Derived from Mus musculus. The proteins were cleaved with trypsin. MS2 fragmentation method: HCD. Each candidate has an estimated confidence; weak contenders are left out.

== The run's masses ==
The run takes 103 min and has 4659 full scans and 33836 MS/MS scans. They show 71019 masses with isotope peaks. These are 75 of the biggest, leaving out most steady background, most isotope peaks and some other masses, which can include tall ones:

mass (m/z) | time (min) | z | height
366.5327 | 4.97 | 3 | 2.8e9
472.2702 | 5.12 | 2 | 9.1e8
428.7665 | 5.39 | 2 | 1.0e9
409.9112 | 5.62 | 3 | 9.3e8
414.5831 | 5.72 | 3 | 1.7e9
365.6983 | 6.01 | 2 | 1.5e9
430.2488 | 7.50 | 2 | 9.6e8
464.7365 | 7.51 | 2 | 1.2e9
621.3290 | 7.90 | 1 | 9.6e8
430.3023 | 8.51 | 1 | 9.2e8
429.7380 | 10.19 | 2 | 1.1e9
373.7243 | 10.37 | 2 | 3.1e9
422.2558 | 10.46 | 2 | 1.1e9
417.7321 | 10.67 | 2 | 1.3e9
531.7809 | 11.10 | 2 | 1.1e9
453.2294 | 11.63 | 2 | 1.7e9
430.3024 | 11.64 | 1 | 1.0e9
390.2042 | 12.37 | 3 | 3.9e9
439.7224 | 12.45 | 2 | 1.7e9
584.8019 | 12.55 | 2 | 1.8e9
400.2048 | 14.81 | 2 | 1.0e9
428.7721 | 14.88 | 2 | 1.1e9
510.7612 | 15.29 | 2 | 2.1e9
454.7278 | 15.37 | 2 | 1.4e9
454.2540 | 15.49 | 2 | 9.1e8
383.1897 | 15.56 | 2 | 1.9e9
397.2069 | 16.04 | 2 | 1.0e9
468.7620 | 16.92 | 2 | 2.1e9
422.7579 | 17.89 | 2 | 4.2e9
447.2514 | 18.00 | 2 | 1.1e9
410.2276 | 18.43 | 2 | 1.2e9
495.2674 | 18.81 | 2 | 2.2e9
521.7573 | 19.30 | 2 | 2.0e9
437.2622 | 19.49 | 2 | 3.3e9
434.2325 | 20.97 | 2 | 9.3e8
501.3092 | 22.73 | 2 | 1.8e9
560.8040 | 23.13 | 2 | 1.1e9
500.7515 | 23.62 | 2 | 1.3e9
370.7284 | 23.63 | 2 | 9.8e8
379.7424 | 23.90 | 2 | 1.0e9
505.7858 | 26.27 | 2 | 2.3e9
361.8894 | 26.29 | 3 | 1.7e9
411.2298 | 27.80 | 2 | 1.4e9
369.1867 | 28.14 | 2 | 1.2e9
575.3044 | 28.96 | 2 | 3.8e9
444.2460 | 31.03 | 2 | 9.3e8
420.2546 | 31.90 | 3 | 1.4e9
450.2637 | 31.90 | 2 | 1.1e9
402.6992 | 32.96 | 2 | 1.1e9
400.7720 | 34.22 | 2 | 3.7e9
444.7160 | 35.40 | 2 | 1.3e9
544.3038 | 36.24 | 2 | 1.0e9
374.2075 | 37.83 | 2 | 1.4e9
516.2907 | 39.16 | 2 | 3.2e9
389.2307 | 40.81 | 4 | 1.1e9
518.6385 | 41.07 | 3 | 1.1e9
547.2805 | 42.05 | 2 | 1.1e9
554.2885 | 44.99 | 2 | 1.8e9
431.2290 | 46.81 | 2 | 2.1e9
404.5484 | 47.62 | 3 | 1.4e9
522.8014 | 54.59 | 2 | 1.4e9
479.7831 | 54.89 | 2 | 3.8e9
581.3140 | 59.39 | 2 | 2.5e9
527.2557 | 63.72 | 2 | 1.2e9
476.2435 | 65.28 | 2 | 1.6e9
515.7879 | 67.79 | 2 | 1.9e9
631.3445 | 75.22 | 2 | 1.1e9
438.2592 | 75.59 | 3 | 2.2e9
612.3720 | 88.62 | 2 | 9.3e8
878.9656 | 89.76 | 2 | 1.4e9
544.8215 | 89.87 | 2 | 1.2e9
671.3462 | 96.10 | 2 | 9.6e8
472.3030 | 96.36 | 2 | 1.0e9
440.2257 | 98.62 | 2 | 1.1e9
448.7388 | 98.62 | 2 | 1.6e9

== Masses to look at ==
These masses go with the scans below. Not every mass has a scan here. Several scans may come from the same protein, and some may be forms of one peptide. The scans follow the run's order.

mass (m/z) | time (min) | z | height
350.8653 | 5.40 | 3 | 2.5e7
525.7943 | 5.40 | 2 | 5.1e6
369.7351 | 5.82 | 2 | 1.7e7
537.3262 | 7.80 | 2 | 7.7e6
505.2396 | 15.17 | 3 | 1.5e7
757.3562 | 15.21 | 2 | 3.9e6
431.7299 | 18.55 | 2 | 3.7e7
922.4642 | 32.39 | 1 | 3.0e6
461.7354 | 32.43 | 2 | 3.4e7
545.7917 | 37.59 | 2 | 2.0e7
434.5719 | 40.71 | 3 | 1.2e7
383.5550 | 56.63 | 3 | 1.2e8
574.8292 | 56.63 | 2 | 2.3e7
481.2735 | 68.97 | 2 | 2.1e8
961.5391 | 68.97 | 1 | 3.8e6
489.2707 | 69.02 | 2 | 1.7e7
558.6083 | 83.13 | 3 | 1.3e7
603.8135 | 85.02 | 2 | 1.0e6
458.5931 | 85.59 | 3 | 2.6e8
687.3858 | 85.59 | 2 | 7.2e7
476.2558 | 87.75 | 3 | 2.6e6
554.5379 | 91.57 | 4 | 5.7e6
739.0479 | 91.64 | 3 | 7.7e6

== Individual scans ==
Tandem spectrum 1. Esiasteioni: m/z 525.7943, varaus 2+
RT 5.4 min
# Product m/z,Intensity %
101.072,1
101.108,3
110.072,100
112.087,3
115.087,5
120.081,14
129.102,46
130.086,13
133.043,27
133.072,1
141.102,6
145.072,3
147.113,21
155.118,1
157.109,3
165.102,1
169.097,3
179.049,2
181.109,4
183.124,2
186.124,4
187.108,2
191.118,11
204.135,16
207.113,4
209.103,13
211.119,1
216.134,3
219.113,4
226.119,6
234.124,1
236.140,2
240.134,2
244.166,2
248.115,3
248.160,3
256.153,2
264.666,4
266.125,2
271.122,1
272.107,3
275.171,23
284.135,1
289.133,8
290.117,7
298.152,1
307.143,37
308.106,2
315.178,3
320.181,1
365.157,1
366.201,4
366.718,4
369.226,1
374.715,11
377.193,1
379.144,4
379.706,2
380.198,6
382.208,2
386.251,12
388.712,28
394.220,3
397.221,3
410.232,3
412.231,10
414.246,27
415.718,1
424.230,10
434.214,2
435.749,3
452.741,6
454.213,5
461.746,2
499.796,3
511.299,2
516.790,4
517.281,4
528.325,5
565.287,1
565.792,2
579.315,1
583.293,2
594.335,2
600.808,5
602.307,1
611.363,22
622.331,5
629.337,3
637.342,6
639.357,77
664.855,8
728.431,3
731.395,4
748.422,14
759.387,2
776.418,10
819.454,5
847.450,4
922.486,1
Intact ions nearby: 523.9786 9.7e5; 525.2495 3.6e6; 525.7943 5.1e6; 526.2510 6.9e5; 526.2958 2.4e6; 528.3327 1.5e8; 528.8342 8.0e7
Possible identities: {"RASVPQHAGK": "99%"}
Fragment matches: immonium Q (101.072), immonium K (101.108), immonium H (110.072), immonium R-NH3 (112.087), y1-H2O (129.102), y1-NH3 (130.086), y1 (147.113), int. HA-CO (181.109), y2-H2O (186.124), y2-NH3 (187.108), y2 (204.135), int. HA (209.103), b2-NH3 (211.119), int. PQ (226.119), b5²⁺ (256.153), int. QH (266.125), y3 (275.171), b3-NH3 (298.152), b3 (315.178), b6²⁺ (320.181), b7-H2O²⁺ (379.706), b7-NH3²⁺ (380.198), a4 (386.251), b7²⁺ (388.712), y4-H2O (394.220), b4-NH3 (397.221), y4 (412.231), b4 (414.246), b8-NH3²⁺ (415.718), b8²⁺ (424.230), int. PQHA (434.214), b9²⁺ (452.741), b5 (511.299), p-H2O²⁺ (516.790), p-NH3²⁺ (517.281), a6 (611.363), b6-NH3 (622.331), y6 (637.342), b6 (639.357), a7 (748.422), b7-NH3 (759.387), b7 (776.418), a8 (819.454), b8 (847.450)

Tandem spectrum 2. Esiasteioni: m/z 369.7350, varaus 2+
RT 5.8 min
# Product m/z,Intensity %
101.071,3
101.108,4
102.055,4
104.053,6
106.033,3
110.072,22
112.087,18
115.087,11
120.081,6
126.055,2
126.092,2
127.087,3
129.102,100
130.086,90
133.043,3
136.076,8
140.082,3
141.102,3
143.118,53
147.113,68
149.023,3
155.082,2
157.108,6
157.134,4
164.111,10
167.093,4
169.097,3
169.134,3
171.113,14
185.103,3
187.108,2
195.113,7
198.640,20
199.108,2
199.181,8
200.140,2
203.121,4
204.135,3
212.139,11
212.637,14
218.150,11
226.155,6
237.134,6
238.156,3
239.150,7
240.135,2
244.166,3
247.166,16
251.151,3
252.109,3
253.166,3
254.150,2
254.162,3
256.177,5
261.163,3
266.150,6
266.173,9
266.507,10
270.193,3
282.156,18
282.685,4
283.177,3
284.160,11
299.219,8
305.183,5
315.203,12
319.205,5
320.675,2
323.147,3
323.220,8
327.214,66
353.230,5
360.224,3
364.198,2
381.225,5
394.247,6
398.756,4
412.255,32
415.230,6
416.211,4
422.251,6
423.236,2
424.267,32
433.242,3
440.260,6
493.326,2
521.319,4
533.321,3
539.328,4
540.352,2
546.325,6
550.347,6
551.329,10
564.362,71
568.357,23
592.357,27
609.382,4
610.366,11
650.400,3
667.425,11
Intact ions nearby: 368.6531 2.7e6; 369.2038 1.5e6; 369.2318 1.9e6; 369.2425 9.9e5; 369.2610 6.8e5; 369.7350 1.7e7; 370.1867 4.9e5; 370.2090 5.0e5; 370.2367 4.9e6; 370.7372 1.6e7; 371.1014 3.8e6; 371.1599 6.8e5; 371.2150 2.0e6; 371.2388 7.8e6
Possible identities: {"AVRPPAK": "99%"}
Fragment matches: immonium K (101.108), immonium R-NH3 (112.087), y1-H2O (129.102), y1-NH3 (130.086), int. PA-CO (141.102), a2 (143.118), y1 (147.113), int. PA (169.097), b2 (171.113), int. PP (195.113), y2-H2O (200.140), b4²⁺ (212.637), y2 (218.150), int. RP (254.162), int. VR (256.177), b5²⁺ (261.163), int. PPA (266.150), a3 (299.219), y3 (315.203), b3 (327.214), int. VRP (353.230), y4-H2O (394.247), y4 (412.255), int. RPPA (422.251), b4 (424.267), a5 (493.326), b5 (521.319), y5-NH3 (551.329), a6 (564.362), y5 (568.357), b6 (592.357), y6-NH3 (650.400), y6 (667.425)

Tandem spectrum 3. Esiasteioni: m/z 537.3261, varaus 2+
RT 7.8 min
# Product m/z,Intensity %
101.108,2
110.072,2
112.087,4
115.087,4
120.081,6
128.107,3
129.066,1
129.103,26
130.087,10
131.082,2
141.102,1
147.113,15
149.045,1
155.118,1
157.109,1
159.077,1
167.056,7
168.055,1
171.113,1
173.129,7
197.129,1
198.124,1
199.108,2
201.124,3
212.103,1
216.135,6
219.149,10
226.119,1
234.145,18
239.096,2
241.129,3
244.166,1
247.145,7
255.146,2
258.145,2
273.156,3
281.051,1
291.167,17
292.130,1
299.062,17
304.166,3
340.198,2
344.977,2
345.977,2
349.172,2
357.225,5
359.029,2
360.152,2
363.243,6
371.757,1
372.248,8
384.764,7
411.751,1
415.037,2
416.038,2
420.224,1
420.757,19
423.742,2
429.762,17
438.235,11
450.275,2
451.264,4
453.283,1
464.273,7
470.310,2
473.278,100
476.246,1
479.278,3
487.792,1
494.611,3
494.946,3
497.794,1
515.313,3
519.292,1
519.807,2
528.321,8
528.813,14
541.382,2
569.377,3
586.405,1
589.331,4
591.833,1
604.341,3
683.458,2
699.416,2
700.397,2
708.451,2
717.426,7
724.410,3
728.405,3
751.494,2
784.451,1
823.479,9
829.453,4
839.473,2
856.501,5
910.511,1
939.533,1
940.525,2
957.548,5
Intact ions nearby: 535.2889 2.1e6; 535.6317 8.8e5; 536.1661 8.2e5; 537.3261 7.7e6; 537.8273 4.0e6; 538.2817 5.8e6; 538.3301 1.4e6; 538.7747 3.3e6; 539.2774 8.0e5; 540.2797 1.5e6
Possible identities: {"VTRLVRDSK": "99%"}
Fragment matches: immonium K (101.108), immonium R-NH3 (112.087), y1-H2O (129.103), y1-NH3 (130.087), y1 (147.113), a2 (173.129), b2 (201.124), y2-H2O (216.135), y2 (234.145), b3-NH3 (340.198), y3 (349.172), b3 (357.225), b6²⁺ (363.243), b7-H2O²⁺ (411.751), b7²⁺ (420.757), b4-NH3 (453.283), b8²⁺ (464.273), b4 (470.310), y8-NH3²⁺ (479.278), y8²⁺ (487.792), p-H2O²⁺ (528.321), p-NH3²⁺ (528.813), a5 (541.382), b5 (569.377), y5 (604.341), y6-H2O (699.416), y6-NH3 (700.397), b6-NH3 (708.451), y6 (717.426), b7-NH3 (823.479), y7-NH3 (856.501), b8-NH3 (910.511), y8-NH3 (957.548)

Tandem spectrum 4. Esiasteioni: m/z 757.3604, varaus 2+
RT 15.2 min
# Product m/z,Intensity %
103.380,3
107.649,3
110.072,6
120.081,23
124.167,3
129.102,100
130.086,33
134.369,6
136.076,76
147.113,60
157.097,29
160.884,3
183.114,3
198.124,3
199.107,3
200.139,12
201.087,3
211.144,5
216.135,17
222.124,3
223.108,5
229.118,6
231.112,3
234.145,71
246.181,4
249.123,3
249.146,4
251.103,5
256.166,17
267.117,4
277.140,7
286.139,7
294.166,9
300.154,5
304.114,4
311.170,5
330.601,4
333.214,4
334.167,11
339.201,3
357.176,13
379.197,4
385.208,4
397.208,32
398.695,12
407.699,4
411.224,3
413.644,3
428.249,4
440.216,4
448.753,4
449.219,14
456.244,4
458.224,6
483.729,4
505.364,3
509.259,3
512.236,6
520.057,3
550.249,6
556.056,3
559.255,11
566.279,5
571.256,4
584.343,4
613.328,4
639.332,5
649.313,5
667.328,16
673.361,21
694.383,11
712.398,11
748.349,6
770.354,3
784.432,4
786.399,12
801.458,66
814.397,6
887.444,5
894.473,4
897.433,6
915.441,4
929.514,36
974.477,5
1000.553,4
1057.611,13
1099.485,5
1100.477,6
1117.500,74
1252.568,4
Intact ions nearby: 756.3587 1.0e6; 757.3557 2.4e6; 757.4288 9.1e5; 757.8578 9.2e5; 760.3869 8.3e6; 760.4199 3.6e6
Possible identities: {"RHSQGTFTSDYSK": "90%"}
Fragment matches: immonium H (110.072), immonium F (120.081), y1-H2O (129.102), y1-NH3 (130.086), immonium Y (136.076), y1 (147.113), y2-H2O (216.135), int. YS-CO (223.108), int. TF-H2O (231.112), y2 (234.145), int. TF (249.123), int. YS (251.103), b2-NH3 (277.140), b2 (294.166), int. TSD (304.114), b6²⁺ (334.167), y3-H2O (379.197), y3 (397.208), b7-H2O²⁺ (398.695), b7²⁺ (407.699), b8-H2O²⁺ (449.219), b8²⁺ (458.224), b4 (509.259), y4 (512.236), b10-H2O²⁺ (550.249), b10²⁺ (559.255), b5 (566.279), a6 (639.332), b6-H2O (649.313), b6 (667.328), p-H2O²⁺ (748.349), a7 (786.399), b7 (814.397), a8 (887.444), b8-H2O (897.433), b8 (915.441), b10-H2O (1099.485), b10-NH3 (1100.477), b10 (1117.500)

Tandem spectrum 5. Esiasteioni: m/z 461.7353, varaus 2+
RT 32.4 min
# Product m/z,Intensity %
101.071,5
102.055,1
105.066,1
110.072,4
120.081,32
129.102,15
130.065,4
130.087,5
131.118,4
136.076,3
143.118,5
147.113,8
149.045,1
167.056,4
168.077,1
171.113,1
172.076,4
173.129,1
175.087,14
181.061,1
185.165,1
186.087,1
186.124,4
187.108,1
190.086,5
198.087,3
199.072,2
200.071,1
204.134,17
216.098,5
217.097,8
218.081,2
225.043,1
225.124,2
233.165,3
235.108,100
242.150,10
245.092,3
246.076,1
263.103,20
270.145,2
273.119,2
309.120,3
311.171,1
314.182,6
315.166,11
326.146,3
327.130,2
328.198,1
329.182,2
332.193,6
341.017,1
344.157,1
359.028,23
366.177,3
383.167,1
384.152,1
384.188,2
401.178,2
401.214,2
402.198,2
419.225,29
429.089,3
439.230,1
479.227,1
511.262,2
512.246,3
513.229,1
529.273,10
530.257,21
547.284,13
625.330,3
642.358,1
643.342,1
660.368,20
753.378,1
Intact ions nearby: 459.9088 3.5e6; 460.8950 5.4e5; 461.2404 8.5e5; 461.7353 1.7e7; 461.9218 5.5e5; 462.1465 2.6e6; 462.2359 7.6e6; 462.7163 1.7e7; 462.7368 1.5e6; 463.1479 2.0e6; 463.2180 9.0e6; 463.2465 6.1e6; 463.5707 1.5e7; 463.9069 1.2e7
Possible identities: {"DFLQSQGK": "99%"}
Fragment matches: immonium Q (101.071), immonium F (120.081), y1-H2O (129.102), y1-NH3 (130.087), y1 (147.113), int. QG (186.087), y2-H2O (186.124), y2-NH3 (187.108), int. QS-H2O (198.087), y2 (204.134), int. QS (216.098), a2 (235.108), int. LQ (242.150), b2-H2O (245.092), b2 (263.103), int. SQG (273.119), int. LQS-H2O (311.171), y3-H2O (314.182), y3-NH3 (315.166), int. QSQ-H2O (326.146), int. LQS (329.182), y3 (332.193), int. QSQ (344.157), int. QSQG (401.178), y4-H2O (401.214), y4-NH3 (402.198), y4 (419.225), y5-H2O (529.273), y5-NH3 (530.257), y5 (547.284), y6-H2O (642.358), y6-NH3 (643.342), y6 (660.368)

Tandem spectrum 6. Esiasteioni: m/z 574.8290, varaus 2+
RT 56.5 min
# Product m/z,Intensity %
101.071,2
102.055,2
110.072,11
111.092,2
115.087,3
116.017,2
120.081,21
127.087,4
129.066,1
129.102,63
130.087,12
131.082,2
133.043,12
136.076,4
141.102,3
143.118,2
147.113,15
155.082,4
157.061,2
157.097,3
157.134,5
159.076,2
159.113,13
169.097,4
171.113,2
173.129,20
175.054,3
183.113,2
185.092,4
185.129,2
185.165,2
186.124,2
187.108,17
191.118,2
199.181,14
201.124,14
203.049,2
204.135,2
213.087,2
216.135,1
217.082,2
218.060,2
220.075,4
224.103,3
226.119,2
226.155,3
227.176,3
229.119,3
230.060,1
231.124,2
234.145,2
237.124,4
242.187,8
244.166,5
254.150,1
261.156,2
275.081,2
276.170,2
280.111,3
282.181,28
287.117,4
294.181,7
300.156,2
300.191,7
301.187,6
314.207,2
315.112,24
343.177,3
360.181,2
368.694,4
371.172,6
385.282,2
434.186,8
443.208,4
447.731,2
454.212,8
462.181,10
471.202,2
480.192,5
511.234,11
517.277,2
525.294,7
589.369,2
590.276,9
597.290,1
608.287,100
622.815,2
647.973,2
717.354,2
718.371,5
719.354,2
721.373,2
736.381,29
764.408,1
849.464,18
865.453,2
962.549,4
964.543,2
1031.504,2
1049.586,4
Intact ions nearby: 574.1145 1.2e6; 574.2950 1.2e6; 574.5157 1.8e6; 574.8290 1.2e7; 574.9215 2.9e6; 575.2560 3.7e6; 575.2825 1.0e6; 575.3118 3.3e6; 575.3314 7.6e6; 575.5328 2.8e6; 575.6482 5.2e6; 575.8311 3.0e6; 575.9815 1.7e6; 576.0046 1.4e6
Possible identities: {"VSIIKPGC(cam)FK": "99%"}
Fragment matches: immonium F (120.081), int. PG-CO (127.087), y1-H2O (129.102), y1-NH3 (130.087), immonium C(cam) (133.043), y1 (147.113), int. PG (155.082), a2 (159.113), b2-H2O (169.097), int. SI-CO (173.129), int. SI-H2O (183.113), b2 (187.108), int. II-CO (199.181), int. SI (201.124), int. GC(cam) (218.060), int. KP (226.155), int. II (227.176), int. IK (242.187), y2-H2O (276.170), b3-H2O (282.181), y2 (294.181), b3 (300.191), int. SII (314.207), int. PGC(cam) (315.112), y6-NH3²⁺ (360.181), y6²⁺ (368.694), int. KPGC(cam) (443.208), y3 (454.212), int. PGC(cam)F (462.181), y4 (511.234), y9²⁺ (525.294), y5 (608.287), y6-NH3 (719.354), y6 (736.381), y7 (849.464), y8 (962.549), y9 (1049.586)

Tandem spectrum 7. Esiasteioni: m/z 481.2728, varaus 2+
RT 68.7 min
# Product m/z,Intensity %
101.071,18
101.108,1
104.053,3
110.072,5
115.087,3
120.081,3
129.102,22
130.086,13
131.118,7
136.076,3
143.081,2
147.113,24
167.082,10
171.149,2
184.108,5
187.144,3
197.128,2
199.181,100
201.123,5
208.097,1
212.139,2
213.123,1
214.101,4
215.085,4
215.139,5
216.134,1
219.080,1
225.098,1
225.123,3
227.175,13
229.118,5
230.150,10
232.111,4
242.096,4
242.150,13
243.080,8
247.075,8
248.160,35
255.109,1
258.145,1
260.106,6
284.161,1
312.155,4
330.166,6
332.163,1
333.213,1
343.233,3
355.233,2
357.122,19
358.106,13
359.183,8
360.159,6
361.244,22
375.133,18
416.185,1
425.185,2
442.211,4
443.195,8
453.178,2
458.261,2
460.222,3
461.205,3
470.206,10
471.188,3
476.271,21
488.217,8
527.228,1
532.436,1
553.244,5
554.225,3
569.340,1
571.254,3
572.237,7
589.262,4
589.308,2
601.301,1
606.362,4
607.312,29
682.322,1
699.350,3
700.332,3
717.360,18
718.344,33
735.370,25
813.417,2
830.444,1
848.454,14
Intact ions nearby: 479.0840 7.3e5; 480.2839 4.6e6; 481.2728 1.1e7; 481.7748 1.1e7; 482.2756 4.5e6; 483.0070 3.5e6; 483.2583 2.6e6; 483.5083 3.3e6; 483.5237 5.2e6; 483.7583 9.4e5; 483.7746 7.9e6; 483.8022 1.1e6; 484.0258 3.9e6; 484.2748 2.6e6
Possible identities: {"LLQMDLTK": "99%"}
Fragment matches: immonium Q (101.071), immonium K (101.108), immonium M (104.053), y1-H2O (129.102), y1-NH3 (130.086), y1 (147.113), int. LT-CO (187.144), int. LT-H2O (197.128), a2 (199.181), int. DL-CO (201.123), int. LT (215.139), int. MD-CO (219.080), b2 (227.175), int. DL (229.118), y2-H2O (230.150), int. QM-CO (232.111), int. LQ (242.150), int. MD (247.075), y2 (248.160), int. QM (260.106), int. DLT-H2O (312.155), int. DLT (330.166), y3-H2O (343.233), b3 (355.233), y6-H2O²⁺ (359.183), int. MDL (360.159), y3 (361.244), int. QMD (375.133), y4-H2O (458.261), int. MDLT (461.205), y4 (476.271), int. LQMD (488.217), b5 (601.301), y5 (607.312), y6-H2O (717.360), y6-NH3 (718.344), y6 (735.370), y7-H2O (830.444), y7 (848.454)

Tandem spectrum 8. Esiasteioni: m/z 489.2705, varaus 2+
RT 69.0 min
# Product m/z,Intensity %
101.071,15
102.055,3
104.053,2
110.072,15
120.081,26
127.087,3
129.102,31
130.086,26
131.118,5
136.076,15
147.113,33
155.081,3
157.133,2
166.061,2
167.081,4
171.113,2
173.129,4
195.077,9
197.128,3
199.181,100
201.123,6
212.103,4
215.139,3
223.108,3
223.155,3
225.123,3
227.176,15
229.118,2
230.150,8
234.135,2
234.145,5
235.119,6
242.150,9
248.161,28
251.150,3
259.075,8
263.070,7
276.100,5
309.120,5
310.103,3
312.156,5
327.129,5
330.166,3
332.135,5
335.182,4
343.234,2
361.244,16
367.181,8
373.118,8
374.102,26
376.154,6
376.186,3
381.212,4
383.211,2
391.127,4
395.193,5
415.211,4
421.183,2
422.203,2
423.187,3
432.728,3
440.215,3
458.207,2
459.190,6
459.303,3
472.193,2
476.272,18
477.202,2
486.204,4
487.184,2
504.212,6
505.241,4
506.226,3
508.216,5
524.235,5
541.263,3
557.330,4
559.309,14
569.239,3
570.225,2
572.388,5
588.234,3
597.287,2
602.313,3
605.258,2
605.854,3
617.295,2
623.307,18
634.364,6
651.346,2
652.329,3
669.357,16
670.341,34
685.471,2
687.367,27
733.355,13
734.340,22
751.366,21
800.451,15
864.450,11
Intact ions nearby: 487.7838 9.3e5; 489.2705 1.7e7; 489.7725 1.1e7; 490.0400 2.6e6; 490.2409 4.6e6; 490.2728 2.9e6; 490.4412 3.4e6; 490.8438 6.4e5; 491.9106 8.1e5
Compared with scan 7, this peptide measures about 16.00 Da heavier. Recurring here: that scan's b2, y1, y2, y3 and y4. Shifted by that mass: scan 7's b5 to 617.295, y5 to 623.307, y6 to 751.366, y7 to 864.450.
Possible identities: {"LLQM(ox)DLTK": "99%"}
Fragment matches: immonium Q (101.071), immonium M (104.053), y1-H2O (129.102), y1-NH3 (130.086), y1 (147.113), int. LT-H2O (197.128), a2 (199.181), int. DL-CO (201.123), int. LT (215.139), b2 (227.176), int. DL (229.118), y2-H2O (230.150), int. LQ (242.150), y2 (248.161), int. M(ox)D (263.070), int. QM(ox) (276.100), y5²⁺ (312.156), int. DLT (330.166), y3-H2O (343.234), y3 (361.244), y6-H2O²⁺ (367.181), int. M(ox)DL (376.154), y6²⁺ (376.186), int. QM(ox)D (391.127), y7²⁺ (432.728), y4 (476.272), int. M(ox)DLT (477.202), int. LQM(ox)D (504.212), y5-CH4SO (559.309), b5 (617.295), y5 (623.307), y6-CH4SO (687.367), y6-H2O (733.355), y6-NH3 (734.340), y6 (751.366), y7-CH4SO (800.451), y7 (864.450)

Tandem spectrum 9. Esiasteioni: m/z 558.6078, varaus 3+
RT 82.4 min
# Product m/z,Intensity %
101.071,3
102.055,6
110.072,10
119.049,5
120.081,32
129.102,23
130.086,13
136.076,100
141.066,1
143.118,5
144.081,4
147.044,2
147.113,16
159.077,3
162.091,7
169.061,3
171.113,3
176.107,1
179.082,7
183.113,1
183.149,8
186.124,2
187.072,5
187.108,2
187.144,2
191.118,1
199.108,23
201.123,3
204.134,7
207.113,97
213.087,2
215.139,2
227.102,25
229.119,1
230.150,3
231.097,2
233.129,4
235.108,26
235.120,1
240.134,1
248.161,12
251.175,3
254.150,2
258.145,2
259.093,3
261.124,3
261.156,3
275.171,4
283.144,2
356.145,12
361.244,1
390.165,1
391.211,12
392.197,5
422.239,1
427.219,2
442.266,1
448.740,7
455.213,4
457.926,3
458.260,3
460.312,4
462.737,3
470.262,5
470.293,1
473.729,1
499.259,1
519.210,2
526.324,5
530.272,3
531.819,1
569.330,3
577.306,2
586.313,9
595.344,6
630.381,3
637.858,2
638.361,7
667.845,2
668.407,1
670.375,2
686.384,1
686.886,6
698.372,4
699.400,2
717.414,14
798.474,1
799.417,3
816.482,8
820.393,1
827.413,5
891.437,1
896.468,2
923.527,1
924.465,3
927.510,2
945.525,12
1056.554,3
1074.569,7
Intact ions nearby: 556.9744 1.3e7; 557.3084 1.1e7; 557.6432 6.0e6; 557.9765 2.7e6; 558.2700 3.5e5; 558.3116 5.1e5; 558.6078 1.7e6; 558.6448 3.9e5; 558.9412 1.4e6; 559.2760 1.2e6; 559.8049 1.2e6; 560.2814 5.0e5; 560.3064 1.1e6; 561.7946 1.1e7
Possible identities: not identified

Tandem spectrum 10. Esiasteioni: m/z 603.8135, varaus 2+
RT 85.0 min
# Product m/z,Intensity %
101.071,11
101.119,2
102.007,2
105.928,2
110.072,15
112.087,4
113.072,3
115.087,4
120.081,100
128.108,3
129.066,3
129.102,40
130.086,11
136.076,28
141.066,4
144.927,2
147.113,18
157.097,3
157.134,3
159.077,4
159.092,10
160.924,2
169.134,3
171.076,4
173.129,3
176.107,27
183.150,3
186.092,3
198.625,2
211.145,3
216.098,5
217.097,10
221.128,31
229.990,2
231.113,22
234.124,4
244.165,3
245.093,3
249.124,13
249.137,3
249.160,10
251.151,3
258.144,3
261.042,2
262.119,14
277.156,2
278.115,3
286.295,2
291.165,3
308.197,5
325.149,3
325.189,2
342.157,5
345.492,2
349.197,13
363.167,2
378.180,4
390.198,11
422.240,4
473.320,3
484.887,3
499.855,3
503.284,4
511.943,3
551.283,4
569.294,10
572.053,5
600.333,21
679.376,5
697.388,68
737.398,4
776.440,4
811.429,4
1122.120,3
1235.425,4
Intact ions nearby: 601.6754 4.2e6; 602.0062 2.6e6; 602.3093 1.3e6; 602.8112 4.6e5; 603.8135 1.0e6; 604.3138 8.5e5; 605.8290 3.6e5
Possible identities: {"FTFNPPINEK": "99%"}
Fragment matches: immonium F (120.081), y1-H2O (129.102), y1-NH3 (130.086), y1 (147.113), int. PI-CO (183.150), int. PI (211.145), a2 (221.128), b2-H2O (231.113), int. FN-CO (234.124), b2 (249.124), y2-H2O (258.144), int. FN (262.119), int. PPI (308.197), int. PIN (325.189), y6²⁺ (349.197), int. TFN (363.167), b3-H2O (378.180), y3 (390.198), int. NPPI (422.240), y4 (503.284), int. PPINE (551.283), y5 (600.333), y6-H2O (679.376), y6 (697.388), y7 (811.429)

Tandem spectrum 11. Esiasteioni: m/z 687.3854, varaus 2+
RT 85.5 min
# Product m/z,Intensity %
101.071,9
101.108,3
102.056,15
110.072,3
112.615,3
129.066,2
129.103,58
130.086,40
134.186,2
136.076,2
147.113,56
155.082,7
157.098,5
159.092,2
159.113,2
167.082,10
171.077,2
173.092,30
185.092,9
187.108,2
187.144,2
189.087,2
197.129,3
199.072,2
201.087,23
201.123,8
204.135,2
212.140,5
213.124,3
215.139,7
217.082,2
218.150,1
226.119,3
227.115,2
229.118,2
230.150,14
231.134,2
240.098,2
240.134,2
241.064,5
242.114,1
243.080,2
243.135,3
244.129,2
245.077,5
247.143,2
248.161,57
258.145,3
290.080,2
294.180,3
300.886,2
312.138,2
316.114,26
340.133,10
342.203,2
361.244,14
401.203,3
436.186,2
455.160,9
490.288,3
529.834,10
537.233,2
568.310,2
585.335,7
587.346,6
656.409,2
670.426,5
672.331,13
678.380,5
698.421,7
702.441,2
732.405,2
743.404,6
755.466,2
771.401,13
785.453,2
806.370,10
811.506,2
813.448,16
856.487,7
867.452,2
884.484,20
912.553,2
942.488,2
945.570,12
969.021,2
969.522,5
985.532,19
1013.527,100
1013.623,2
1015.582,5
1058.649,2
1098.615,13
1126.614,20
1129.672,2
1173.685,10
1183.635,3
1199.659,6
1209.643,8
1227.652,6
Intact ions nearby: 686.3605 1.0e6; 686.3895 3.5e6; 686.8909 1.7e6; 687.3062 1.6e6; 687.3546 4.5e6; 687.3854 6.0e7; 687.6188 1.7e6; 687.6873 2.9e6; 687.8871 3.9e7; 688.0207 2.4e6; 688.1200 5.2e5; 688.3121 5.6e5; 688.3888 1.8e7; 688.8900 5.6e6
Possible identities: {"AEDISRVLEITK": "99%"}
Fragment matches: immonium K (101.108), immonium E (102.056), y1-H2O (129.103), y1-NH3 (130.086), y1 (147.113), a2 (173.092), int. IT-CO (187.144), int. IT-H2O (197.129), b2 (201.087), int. IS (201.123), int. IT (215.139), int. ED-CO (217.082), int. DI (229.118), y2-H2O (230.150), y2-NH3 (231.134), int. LE (243.135), int. ED (245.077), y2 (248.161), b3 (316.114), int. VLE (342.203), y3 (361.244), y4 (490.288), y9²⁺ (529.834), y10²⁺ (587.346), b6 (672.331), p-H2O²⁺ (678.380), y6 (702.441), a7 (743.404), b7 (771.401), a8 (856.487), b8-NH3 (867.452), b8 (884.484), y8 (945.570), a9 (985.532), b9 (1013.527), y9 (1058.649), a10 (1098.615), b10 (1126.614), y10 (1173.685), a11 (1199.659), b11-H2O (1209.643), b11 (1227.652)

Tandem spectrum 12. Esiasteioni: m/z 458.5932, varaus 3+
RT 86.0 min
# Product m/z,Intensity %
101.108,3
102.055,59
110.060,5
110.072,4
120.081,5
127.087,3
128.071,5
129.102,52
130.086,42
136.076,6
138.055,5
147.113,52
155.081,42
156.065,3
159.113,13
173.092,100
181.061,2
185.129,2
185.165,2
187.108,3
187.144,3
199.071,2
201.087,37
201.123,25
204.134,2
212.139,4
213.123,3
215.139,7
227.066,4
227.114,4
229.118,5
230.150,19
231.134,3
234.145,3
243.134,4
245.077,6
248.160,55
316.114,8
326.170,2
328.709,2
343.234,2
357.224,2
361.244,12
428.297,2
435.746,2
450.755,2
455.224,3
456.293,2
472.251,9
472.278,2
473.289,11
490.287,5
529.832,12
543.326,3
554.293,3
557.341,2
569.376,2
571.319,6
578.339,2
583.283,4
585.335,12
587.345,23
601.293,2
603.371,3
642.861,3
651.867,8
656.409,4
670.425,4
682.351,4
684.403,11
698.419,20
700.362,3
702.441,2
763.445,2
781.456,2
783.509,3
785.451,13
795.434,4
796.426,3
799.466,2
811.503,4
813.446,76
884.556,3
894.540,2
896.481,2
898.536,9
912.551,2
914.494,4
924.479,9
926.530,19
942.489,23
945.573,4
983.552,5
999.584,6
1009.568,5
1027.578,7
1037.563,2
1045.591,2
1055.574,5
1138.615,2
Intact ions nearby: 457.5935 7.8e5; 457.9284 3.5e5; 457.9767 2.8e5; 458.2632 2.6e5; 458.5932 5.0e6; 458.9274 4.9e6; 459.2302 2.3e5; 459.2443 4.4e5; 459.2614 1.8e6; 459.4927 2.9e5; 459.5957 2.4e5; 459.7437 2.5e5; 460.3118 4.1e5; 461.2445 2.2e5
The same neutral mass as scan 11, in a different charge state and at about the same time. Recurring here: that scan's y1, y2, y3, y4, y6, y8, y9²⁺ and y10²⁺.
Possible identities: {"AEDISRVLEITK": "99%"}
Fragment matches: immonium K (101.108), immonium E (102.055), y1-H2O (129.102), y1-NH3 (130.086), y1 (147.113), a2 (173.092), b2 (201.087), y2-H2O (230.150), y2-NH3 (231.134), y2 (248.160), b3 (316.114), y3-H2O (343.234), int. ISR (357.224), y3 (361.244), int. ISRV (456.293), int. DISR (472.251), y4-H2O (472.278), y8²⁺ (473.289), y4 (490.287), y9²⁺ (529.832), y10-H2O²⁺ (578.339), y10²⁺ (587.345), y5 (603.371), y11-H2O²⁺ (642.861), y11²⁺ (651.867), y6 (702.441), y8 (945.573)

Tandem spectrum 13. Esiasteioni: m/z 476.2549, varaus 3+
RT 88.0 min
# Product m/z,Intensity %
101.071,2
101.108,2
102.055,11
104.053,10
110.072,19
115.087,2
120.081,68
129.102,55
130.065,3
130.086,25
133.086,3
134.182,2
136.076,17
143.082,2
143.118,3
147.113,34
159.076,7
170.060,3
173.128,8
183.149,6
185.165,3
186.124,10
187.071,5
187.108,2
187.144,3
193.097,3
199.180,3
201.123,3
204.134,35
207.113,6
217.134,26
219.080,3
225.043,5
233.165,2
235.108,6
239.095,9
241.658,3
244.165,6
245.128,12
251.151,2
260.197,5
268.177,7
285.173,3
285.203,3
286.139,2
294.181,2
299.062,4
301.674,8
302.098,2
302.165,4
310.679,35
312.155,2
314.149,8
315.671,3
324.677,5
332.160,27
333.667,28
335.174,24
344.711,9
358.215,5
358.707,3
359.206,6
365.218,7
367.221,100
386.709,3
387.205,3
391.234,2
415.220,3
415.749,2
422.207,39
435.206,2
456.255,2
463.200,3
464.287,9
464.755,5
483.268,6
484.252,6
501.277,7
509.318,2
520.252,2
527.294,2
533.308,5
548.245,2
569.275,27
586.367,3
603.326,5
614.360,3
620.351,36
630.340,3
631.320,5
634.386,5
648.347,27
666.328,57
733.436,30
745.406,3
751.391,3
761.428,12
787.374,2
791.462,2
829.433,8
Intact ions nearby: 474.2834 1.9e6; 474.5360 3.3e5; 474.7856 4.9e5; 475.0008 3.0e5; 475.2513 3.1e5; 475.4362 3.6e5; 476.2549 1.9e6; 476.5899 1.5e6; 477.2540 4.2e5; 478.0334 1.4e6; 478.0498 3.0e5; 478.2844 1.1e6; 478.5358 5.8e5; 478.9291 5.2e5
Possible identities: {"KRESFLPFSMGK": "99%"}
Fragment matches: a1 (101.108), immonium E (102.055), immonium M (104.053), immonium F (120.081), y1-H2O (129.102), y1-NH3 (130.086), y1 (147.113), y2-H2O (186.124), y2-NH3 (187.108), y2 (204.134), int. SF-CO (207.113), int. PF-CO (217.134), int. SM (219.080), int. SF (235.108), int. PF (245.128), b2-NH3 (268.177), b2 (285.203), int. PFS-H2O (314.149), b5-H2O²⁺ (315.671), b5²⁺ (324.677), int. PFS (332.160), y6²⁺ (333.667), y3 (335.174), int. FLP (358.215), y4 (422.207), int. PFSM (463.200), b4-H2O (483.268), b4-NH3 (484.252), b4 (501.277), int. RESF (520.252), y5 (569.275), a5 (620.351), b5-H2O (630.340), b5-NH3 (631.320), b5 (648.347), y6 (666.328), a6 (733.436), b6 (761.428)

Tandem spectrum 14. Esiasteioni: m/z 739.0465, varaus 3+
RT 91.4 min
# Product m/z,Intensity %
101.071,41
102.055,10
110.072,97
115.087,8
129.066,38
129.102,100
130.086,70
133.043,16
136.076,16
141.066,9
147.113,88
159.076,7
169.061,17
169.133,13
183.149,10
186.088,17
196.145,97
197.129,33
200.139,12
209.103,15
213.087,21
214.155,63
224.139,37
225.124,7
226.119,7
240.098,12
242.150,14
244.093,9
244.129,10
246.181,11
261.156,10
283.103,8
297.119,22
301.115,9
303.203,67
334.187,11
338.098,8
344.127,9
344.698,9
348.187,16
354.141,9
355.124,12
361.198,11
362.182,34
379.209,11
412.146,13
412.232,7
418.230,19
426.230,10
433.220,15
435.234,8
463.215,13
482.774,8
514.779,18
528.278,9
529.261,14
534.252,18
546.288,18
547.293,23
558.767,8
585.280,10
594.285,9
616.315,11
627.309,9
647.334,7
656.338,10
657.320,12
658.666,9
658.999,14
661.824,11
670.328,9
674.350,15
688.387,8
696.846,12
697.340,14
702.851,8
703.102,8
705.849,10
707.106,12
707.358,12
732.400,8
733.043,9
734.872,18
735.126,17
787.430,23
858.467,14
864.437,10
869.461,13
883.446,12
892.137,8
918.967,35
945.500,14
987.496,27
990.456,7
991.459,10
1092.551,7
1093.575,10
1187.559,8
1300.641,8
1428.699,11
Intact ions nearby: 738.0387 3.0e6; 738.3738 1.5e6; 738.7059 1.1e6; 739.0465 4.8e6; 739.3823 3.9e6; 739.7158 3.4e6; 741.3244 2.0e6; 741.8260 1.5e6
Possible identities: {"QIHAVRYLEC(cam)SALQQDGVK": "99%"}
Fragment matches: a1 (101.071), immonium E (102.055), immonium H (110.072), y1-H2O (129.102), y1-NH3 (130.086), immonium C(cam) (133.043), immonium Y (136.076), int. SA-H2O (141.066), y1 (147.113), int. SA (159.076), int. HA (209.103), a2 (214.155), b2-H2O (224.139), b2-NH3 (225.124), b2 (242.150), int. QD (244.093), y2 (246.181), int. QDG (301.115), y3 (303.203), b6-NH3²⁺ (344.698), b3-H2O (361.198), b3-NH3 (362.182), b3 (379.209), y4 (418.230), b7-NH3²⁺ (426.230), b4-NH3 (433.220), b8-NH3²⁺ (482.774), y5-H2O (528.278), y5-NH3 (529.261), y5 (546.288), b9-NH3²⁺ (547.293), b10-NH3²⁺ (627.309), y6-H2O (656.338), y6-NH3 (657.320), y17³⁺ (658.666), y17³⁺ isotope (658.999), b11-H2O²⁺ (670.328), y6 (674.350), b6-NH3 (688.387), b12-H2O²⁺ (705.849), p-H2O³⁺ (733.043), y7 (787.430), y8 (858.467), y15²⁺ (883.446), y16²⁺ (918.967), y9 (945.500), y17²⁺ (987.496), b9-NH3 (1093.575), b12 (1428.699)
Likely also present: EGQGNLPVRGTIPDMIADSNK, 3+, precursor 738.04. Ions: y2 (261.156), y3 (348.187), y4 (463.215), y5 (534.252), y6 (647.334), y9 (990.456)

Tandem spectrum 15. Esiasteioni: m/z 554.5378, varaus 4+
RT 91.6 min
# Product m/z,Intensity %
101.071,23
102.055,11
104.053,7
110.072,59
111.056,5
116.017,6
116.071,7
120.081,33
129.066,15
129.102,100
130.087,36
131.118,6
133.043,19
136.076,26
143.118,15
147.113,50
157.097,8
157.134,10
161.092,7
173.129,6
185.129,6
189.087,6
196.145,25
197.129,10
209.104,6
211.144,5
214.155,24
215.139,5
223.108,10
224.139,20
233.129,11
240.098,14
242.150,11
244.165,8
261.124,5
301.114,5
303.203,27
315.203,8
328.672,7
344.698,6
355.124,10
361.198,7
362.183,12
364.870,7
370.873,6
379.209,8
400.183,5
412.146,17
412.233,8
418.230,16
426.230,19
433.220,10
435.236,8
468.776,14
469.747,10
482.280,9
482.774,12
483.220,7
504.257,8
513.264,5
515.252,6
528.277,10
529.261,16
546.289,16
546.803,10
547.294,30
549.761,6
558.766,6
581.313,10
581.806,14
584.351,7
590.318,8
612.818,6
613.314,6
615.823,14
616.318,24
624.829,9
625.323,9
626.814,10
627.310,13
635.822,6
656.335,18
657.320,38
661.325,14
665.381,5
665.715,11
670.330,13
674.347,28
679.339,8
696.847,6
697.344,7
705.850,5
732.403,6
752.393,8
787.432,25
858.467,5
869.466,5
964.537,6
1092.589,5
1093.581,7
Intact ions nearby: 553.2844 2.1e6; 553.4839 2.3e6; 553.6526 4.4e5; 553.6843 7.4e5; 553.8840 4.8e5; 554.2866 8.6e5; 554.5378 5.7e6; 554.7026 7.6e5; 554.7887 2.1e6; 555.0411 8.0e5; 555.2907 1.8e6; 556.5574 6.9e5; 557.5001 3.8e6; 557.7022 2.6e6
The same neutral mass as scan 14, at another charge and at about the same time. Recurring here: scan 14's b3, y1, y3, y4, y5, y6, y7 and y8.
Possible identities: {"QIHAVRYLEC(cam)SALQQDGVK": "99%"}
Fragment matches: a1 (101.071), immonium E (102.055), immonium H (110.072), y1-H2O (129.102), y1-NH3 (130.087), immonium C(cam) (133.043), immonium Y (136.076), y1 (147.113), int. GV (157.097), int. AL-CO (157.134), int. AL (185.129), int. HA (209.104), a2 (214.155), b2-H2O (224.139), b2 (242.150), int. QDG (301.114), y3 (303.203), y6-H2O²⁺ (328.672), b6-NH3²⁺ (344.698), b3-H2O (361.198), b3-NH3 (362.183), b9³⁺ (370.873), b3 (379.209), int. QDGV (400.183), y4 (418.230), b7-NH3²⁺ (426.230), b4-NH3 (433.220), b8-H2O²⁺ (482.280), b8-NH3²⁺ (482.774), y5-H2O (528.277), y5-NH3 (529.261), y5 (546.289), b9-H2O²⁺ (546.803), b9-NH3²⁺ (547.294), b10-H2O²⁺ (626.814), b10-NH3²⁺ (627.310), b10²⁺ (635.822), y6-H2O (656.335), b17³⁺ (657.320), b11-H2O²⁺ (670.330), y6 (674.347), b11²⁺ (679.339), b12-H2O²⁺ (705.850), y7 (787.432), y8 (858.467), b8-NH3 (964.537), b9-H2O (1092.589), b9-NH3 (1093.581)

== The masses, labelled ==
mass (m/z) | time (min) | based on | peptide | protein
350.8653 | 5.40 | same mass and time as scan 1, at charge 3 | RASVPQHAGK | Nolc1
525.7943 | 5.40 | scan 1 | RASVPQHAGK | Nolc1
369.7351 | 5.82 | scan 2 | AVRPPAK | Nolc1
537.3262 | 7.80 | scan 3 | VTRLVRDSK | Aldh18a1
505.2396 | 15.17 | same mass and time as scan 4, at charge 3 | RHSQGTFTSDYSK | Gcg
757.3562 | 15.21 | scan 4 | RHSQGTFTSDYSK | Gcg
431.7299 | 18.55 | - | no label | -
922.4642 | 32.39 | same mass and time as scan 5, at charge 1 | DFLQSQGK | Rnpep
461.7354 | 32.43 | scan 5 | DFLQSQGK | Rnpep
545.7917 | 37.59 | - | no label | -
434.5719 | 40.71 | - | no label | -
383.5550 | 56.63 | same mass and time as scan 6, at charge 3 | VSIIKPGC(cam)FK | Hsd11b2
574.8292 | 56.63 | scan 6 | VSIIKPGC(cam)FK | Hsd11b2
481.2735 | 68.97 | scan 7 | LLQMDLTK | Hsd11b2
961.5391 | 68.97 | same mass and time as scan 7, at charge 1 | LLQMDLTK | Hsd11b2
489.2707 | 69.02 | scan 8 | LLQM(ox)DLTK | Hsd11b2
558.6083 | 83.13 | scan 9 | no label | -
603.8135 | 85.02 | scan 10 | FTFNPPINEK | Cyp2j6
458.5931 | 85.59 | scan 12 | AEDISRVLEITK | Hsd11b2
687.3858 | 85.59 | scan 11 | AEDISRVLEITK | Hsd11b2
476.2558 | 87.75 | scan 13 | KRESFLPFSMGK | Cyp2j6 (or a close relative)
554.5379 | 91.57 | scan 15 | QIHAVRYLEC(cam)SALQQDGVK | Rhog
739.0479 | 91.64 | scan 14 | QIHAVRYLEC(cam)SALQQDGVK | Rhog

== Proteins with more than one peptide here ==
- Scans 1 and 2: 2 peptides of Nucleolar and coiled-body phosphoprotein 1 (Nolc1, E9Q5C9). These scans cover residues 114-123 and 161-167 of its 702 residues.
- Scans 6, 7, 8, 11 and 12: 3 peptides of 11-beta-hydroxysteroid dehydrogenase type 2 (Hsd11b2, P51661). These scans cover residues 134-153 and 257-266 of its 386 residues.
- Scans 10 and 13: 2 peptides of Cytochrome P450 2J6 (Cyp2j6, O54750). These scans cover residues 433-444 and 468-477 of its 501 residues. 1 of the peptides could also come from a close relative.